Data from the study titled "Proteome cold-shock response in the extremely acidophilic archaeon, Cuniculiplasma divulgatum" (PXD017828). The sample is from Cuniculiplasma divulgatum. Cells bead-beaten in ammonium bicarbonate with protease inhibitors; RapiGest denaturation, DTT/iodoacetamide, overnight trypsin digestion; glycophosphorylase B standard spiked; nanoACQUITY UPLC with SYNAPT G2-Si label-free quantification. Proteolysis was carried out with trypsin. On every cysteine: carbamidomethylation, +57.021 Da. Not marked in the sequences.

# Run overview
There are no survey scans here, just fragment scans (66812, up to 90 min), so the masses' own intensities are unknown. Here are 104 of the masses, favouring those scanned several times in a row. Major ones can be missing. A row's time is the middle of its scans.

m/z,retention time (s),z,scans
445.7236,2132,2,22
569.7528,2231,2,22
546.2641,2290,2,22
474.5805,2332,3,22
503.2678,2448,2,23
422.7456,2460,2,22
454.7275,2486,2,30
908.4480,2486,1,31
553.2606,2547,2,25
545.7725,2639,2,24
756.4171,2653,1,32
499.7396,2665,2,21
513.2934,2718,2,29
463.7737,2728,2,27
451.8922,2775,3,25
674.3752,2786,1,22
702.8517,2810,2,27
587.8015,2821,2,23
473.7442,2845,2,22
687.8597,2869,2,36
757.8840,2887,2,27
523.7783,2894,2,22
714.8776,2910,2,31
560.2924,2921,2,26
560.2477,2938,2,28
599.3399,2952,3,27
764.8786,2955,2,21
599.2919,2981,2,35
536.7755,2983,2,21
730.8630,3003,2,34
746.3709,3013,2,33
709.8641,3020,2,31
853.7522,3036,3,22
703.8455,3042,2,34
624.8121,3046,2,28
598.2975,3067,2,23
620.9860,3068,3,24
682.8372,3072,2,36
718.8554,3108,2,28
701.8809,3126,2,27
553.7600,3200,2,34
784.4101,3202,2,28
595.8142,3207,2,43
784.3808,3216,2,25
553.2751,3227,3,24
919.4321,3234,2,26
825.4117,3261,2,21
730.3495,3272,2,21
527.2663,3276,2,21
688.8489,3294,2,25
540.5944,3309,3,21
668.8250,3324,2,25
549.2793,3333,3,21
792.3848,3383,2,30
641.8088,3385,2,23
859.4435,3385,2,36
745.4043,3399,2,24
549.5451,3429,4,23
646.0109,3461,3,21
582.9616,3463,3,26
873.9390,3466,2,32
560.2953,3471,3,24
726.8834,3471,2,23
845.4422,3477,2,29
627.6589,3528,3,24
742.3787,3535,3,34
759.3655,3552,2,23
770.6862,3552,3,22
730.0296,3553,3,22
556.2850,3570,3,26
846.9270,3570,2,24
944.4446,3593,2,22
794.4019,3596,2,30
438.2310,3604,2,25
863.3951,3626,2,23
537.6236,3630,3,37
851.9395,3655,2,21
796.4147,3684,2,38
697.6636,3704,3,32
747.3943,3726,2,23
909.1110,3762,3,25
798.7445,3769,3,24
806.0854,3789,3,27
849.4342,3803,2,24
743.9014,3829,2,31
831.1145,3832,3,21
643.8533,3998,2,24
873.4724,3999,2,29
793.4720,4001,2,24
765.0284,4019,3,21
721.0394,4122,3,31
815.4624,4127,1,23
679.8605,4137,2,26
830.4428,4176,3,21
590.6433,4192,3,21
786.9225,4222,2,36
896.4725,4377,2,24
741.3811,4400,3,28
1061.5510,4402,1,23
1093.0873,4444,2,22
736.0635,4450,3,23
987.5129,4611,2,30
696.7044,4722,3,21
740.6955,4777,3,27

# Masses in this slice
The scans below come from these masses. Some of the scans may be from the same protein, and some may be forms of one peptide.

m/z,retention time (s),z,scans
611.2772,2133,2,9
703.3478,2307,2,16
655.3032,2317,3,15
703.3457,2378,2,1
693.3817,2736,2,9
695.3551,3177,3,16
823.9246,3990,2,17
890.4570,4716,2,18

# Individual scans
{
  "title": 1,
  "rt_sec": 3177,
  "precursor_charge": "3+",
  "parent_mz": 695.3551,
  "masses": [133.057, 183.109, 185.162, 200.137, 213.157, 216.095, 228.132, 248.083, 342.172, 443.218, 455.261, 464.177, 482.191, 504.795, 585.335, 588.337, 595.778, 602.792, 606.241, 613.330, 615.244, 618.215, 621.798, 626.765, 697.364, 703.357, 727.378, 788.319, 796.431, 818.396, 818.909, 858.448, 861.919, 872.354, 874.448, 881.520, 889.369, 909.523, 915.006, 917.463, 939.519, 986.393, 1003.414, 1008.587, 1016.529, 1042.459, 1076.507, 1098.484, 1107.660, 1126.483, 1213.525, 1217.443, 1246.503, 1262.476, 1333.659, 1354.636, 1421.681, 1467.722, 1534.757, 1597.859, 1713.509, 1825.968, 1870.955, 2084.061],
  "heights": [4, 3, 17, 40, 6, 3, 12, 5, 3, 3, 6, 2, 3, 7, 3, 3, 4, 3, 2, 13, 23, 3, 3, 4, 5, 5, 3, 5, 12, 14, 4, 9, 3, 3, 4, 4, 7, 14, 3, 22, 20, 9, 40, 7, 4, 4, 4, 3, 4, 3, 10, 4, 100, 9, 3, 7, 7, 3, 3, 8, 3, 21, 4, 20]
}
Proposed sequence: VNSITVHPVGNFSTNDIGGR (60%)
Source protein: D-tyrosyl-tRNA(Tyr) deacylase (CPM_0013, A0A1R4A4L4), if the peptide is right
Assignments:
b14^2+ 727.378
y13 1333.659
y18 1870.955
p 2084.061

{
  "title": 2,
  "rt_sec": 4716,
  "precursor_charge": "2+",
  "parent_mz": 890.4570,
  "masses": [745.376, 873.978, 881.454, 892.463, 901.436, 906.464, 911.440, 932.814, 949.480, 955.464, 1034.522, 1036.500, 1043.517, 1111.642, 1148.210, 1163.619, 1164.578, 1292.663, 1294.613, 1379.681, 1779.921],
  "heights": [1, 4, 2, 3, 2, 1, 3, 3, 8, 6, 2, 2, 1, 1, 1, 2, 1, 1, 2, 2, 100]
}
Proposed sequence: SLSISELTGFDDLLGGR (90%)
Source protein: Bifunctional phosphoribosylaminoimidazolecarboxamide formyltransferase/IMP cyclohydrolase (CPM_0005, A0A1N5RY64)
Assignments:
p-H2O^2+ 881.454
y8 892.463
y9 949.480
y11 1163.619
y12 1292.663
y13 1379.681
p 1779.921

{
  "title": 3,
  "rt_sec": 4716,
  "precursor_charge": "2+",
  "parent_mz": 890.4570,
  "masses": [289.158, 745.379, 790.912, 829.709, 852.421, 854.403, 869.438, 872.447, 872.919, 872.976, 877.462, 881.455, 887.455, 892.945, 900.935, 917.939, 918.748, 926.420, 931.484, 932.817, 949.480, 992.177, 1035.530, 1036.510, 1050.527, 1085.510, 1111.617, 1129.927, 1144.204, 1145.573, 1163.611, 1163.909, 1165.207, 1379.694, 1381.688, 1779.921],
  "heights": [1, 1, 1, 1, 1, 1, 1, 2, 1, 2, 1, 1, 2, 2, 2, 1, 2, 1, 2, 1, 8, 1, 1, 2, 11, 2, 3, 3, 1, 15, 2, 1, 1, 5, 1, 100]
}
The same precursor as scan 2 and at about the same time. The peaks in common include that scan's y9, y11 and y13.
Proposed sequence: SLSISELTGFDDLLGGR (90%)
Source protein: Bifunctional phosphoribosylaminoimidazolecarboxamide formyltransferase/IMP cyclohydrolase (CPM_0005, A0A1N5RY64)
Assignments:
y3 289.158
y7 745.379
p-H2O^2+ 881.455
y9 949.480
b10 1035.530
y10 1050.527
y11-H2O 1145.573
y11 1163.611
y13 1379.694
p 1779.921

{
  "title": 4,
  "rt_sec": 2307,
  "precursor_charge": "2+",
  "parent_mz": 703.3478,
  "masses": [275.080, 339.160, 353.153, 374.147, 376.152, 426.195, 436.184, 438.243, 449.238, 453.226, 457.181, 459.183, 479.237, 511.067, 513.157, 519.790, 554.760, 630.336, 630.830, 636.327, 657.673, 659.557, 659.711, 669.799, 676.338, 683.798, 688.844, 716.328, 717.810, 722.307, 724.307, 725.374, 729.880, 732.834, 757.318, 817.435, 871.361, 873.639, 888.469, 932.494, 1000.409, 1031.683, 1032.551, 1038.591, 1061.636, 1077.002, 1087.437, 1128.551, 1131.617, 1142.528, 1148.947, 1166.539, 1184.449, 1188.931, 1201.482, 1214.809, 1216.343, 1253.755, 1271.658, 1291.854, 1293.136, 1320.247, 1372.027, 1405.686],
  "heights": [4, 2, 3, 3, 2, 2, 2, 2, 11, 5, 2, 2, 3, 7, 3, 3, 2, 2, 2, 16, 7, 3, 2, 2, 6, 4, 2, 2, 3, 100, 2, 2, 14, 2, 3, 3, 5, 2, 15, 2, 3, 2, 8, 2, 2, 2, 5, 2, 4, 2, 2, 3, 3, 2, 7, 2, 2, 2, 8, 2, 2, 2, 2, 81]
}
Proposed sequence: NCVTVGVGAGQTSR (60%)
Source protein: Bifunctional phosphoribosylaminoimidazolecarboxamide formyltransferase/IMP cyclohydrolase (CPM_0005, A0A1N5RY64), if the peptide is right
Assignments:
b2 275.080
b3 374.147
b4-H2O 457.181
y7 676.338
y11 1032.551
y12 1131.617
p 1405.686

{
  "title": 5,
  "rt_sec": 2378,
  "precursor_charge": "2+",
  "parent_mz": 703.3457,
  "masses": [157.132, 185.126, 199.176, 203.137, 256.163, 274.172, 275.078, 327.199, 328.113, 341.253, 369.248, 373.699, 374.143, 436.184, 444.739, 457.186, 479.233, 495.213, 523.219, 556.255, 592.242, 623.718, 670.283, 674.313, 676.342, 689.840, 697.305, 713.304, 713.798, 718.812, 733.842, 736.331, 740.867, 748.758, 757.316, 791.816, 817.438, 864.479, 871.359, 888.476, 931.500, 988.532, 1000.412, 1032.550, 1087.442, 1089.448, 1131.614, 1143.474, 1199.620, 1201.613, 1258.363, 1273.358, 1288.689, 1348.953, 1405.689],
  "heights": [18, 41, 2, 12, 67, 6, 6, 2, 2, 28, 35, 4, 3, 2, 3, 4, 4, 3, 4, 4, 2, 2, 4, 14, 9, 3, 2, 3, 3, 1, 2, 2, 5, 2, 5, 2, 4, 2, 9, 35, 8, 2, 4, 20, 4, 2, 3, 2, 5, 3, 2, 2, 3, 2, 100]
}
Proposed sequence: NCVTVGVGAGQTSR (90%)
Source protein: Bifunctional phosphoribosylaminoimidazolecarboxamide formyltransferase/IMP cyclohydrolase (CPM_0005, A0A1N5RY64)
Assignments:
b2 275.078
b3 374.143
b4-H2O 457.186
b5-H2O 556.255
y7 676.342
y10 931.500
y11 1032.550
y12 1131.614
p 1405.689

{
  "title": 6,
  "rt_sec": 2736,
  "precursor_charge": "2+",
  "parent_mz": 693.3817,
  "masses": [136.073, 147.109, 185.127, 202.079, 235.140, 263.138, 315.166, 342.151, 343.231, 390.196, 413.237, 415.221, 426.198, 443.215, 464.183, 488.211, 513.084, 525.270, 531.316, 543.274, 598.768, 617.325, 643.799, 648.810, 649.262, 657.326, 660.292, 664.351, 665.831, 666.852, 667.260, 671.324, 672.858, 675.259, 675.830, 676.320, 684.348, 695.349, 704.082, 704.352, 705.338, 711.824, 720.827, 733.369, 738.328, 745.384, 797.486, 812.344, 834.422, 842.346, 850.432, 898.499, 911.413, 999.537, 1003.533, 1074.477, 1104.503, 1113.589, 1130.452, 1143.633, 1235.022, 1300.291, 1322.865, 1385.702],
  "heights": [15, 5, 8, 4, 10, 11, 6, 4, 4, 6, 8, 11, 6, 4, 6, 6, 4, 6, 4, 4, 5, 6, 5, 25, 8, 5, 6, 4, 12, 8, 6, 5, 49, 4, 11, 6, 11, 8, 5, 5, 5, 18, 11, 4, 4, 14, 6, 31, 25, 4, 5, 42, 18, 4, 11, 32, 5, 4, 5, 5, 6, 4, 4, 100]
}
Proposed sequence: not identified

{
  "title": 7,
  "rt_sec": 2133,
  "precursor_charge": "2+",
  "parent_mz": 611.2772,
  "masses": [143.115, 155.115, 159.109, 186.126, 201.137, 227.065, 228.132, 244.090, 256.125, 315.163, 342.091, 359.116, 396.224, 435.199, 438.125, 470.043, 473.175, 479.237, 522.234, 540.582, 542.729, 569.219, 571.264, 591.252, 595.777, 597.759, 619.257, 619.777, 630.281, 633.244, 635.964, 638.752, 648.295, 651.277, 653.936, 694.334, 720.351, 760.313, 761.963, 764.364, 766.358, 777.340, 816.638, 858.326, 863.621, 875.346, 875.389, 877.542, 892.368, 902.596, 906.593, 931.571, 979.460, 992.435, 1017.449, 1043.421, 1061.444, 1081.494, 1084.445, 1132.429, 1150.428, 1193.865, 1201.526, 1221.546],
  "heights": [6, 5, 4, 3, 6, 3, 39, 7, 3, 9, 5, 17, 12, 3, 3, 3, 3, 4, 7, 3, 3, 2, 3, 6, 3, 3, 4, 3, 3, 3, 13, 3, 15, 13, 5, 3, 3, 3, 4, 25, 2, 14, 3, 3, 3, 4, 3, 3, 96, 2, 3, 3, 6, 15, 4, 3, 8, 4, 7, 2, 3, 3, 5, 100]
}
Proposed sequence: DQDVIESCQK (90%)
Source protein: Bifunctional phosphoribosylaminoimidazolecarboxamide formyltransferase/IMP cyclohydrolase (CPM_0005, A0A1N5RY64)
Assignments:
b2-NH3 227.065
b2 244.090
b3-NH3 342.091
b3 359.116
y3 435.199
y4 522.234
b5 571.264
y5 651.277
y6 764.364

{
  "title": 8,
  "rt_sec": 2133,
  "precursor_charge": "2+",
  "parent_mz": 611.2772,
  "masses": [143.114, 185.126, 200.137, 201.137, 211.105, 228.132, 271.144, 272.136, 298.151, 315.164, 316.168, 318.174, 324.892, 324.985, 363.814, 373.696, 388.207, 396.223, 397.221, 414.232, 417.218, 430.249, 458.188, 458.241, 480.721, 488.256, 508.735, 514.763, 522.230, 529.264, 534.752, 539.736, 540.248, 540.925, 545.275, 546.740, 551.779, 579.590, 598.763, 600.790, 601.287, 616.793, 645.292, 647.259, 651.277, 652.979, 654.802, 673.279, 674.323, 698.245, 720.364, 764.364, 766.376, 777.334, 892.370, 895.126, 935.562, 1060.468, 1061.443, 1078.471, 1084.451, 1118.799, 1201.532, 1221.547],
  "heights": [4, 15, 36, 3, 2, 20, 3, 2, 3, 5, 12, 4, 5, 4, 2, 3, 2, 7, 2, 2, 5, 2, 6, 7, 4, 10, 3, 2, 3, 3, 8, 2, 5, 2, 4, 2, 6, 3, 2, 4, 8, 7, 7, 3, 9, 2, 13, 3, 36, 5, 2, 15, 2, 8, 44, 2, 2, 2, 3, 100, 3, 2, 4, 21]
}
Same precursor as scan 7 and at about the same time. Shared peaks include that scan's y4, y5 and y6.
Proposed sequence: DQDVIESCQK (90%)
Source protein: Bifunctional phosphoribosylaminoimidazolecarboxamide formyltransferase/IMP cyclohydrolase (CPM_0005, A0A1N5RY64)
Assignments:
b4 458.188
y8-H2O^2+ 480.721
y4 522.230
y5 651.277
y6 764.364
p 1221.547
Probable second peptide in the scan: AIMAASGEAQNR [z=2] - b3 316.168, y3 417.218, b5 458.241, y4 488.256, b6 545.275, y6 674.323

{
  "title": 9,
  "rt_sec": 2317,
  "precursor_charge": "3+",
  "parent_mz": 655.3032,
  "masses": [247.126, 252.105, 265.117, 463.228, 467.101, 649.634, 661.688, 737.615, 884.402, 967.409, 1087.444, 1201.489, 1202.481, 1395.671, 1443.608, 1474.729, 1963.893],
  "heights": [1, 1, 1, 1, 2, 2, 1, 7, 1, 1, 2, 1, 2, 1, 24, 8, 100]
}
Proposed sequence: HNTPCGAATGIDHGDALEK (60%)
Source protein: Bifunctional phosphoribosylaminoimidazolecarboxamide formyltransferase/IMP cyclohydrolase (CPM_0005, A0A1N5RY64), if the peptide is right
Assignments:
b2 252.105
p-NH3^3+ 649.634
y8 884.402
b10 967.409
p 1963.893

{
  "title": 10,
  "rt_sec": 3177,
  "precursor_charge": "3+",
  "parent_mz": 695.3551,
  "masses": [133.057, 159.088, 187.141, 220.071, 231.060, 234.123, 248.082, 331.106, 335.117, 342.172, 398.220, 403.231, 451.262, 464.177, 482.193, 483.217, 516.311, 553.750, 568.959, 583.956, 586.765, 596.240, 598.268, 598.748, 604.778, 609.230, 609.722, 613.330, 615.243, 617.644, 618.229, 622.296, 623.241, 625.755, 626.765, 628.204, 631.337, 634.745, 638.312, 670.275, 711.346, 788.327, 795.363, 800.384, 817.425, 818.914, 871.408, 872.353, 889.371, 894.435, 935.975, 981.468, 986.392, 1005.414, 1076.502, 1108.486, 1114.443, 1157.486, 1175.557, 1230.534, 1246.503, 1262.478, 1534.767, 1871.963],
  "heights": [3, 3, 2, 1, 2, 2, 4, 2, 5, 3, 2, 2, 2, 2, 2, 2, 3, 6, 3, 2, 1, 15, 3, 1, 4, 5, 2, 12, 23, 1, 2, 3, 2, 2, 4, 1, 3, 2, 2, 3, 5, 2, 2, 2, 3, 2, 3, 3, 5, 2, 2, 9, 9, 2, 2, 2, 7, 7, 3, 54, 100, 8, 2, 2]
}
Proposed sequence: VNSITVHPVGNFSTNDIGGR (60%)
Source protein: D-tyrosyl-tRNA(Tyr) deacylase (CPM_0013, A0A1R4A4L4), if the peptide is right
Assignments:
y18^2+ 935.975

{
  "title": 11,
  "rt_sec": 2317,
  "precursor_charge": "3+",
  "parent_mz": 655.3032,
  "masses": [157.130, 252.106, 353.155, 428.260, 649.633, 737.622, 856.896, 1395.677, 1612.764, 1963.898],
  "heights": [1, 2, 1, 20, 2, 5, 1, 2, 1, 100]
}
Proposed sequence: HNTPCGAATGIDHGDALEK (60%)
Source protein: Bifunctional phosphoribosylaminoimidazolecarboxamide formyltransferase/IMP cyclohydrolase (CPM_0005, A0A1N5RY64), if the peptide is right
Assignments:
b2 252.106
b3 353.155
p-NH3^3+ 649.633
y17^2+ 856.896
p 1963.898

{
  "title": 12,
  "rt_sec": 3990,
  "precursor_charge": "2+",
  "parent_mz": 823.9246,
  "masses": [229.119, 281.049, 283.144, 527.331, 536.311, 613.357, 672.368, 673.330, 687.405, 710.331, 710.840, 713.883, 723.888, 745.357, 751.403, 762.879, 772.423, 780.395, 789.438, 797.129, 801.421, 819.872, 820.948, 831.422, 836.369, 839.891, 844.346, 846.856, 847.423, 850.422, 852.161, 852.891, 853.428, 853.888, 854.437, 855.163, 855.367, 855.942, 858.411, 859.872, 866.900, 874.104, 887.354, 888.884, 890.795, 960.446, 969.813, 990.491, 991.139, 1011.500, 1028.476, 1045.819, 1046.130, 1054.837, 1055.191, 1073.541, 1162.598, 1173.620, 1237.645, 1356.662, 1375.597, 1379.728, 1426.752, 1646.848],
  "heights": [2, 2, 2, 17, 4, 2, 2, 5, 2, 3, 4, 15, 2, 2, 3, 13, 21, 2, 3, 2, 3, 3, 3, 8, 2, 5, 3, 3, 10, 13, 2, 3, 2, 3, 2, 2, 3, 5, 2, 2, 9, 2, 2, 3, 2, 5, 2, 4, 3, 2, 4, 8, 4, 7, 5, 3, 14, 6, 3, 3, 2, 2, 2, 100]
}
Proposed sequence: LIFAEIGTEPENWK (90%)
Source protein: D-tyrosyl-tRNA(Tyr) deacylase (CPM_0013, A0A1R4A4L4)
Assignments:
y5 673.330
b6 687.405
y12^2+ 710.840
y8 960.446
y9 1073.541
p 1646.848

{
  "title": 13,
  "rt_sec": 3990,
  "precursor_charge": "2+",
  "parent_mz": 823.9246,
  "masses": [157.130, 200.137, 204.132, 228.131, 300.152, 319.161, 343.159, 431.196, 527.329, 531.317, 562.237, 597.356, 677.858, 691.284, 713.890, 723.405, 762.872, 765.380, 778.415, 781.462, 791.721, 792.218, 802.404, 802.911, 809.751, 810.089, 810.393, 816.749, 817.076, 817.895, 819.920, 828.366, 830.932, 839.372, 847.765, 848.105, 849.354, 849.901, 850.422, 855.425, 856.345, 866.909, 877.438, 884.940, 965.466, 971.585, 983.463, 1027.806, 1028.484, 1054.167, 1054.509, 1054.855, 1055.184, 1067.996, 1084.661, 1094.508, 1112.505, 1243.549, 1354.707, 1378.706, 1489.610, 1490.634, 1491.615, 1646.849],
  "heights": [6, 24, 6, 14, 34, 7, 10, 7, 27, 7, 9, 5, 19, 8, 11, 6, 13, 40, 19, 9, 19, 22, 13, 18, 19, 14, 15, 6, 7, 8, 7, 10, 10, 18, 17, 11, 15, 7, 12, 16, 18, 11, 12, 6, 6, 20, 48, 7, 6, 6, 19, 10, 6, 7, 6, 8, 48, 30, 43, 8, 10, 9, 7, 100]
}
Proposed sequence: LIFAEIGTEPENWK (60%)
Source protein: D-tyrosyl-tRNA(Tyr) deacylase (CPM_0013, A0A1R4A4L4), if the peptide is right
Assignments:
p 1646.849

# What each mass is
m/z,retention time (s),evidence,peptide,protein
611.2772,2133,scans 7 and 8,DQDVIESCQK,Bifunctional phosphoribosylaminoimidazolecarboxamide formyltransferase/IMP cyclohydrolase (A0A1N5RY64)
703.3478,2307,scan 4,NCVTVGVGAGQTSR (uncertain),"Bifunctional phosphoribosylaminoimidazolecarboxamide formyltransferase/IMP cyclohydrolase (A0A1N5RY64), if the peptide is right"
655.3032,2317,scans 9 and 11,HNTPCGAATGIDHGDALEK (uncertain),"Bifunctional phosphoribosylaminoimidazolecarboxamide formyltransferase/IMP cyclohydrolase (A0A1N5RY64), if the peptide is right"
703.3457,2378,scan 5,NCVTVGVGAGQTSR,Bifunctional phosphoribosylaminoimidazolecarboxamide formyltransferase/IMP cyclohydrolase (A0A1N5RY64)
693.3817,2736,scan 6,unlabelled,-
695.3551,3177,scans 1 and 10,VNSITVHPVGNFSTNDIGGR (uncertain),"D-tyrosyl-tRNA(Tyr) deacylase (A0A1R4A4L4), if the peptide is right"
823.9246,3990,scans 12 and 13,LIFAEIGTEPENWK,D-tyrosyl-tRNA(Tyr) deacylase (A0A1R4A4L4)
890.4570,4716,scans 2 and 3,SLSISELTGFDDLLGGR,Bifunctional phosphoribosylaminoimidazolecarboxamide formyltransferase/IMP cyclohydrolase (A0A1N5RY64)

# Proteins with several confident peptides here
- Scans 2, 3, 5, 7 and 8: 3 peptides of Bifunctional phosphoribosylaminoimidazolecarboxamide formyltransferase/IMP cyclohydrolase (CPM_0005, A0A1N5RY64). These scans cover residues 44-60, 400-413 and 465-474 of its 489 residues. Scans 4, 9 and 11 may belong here too.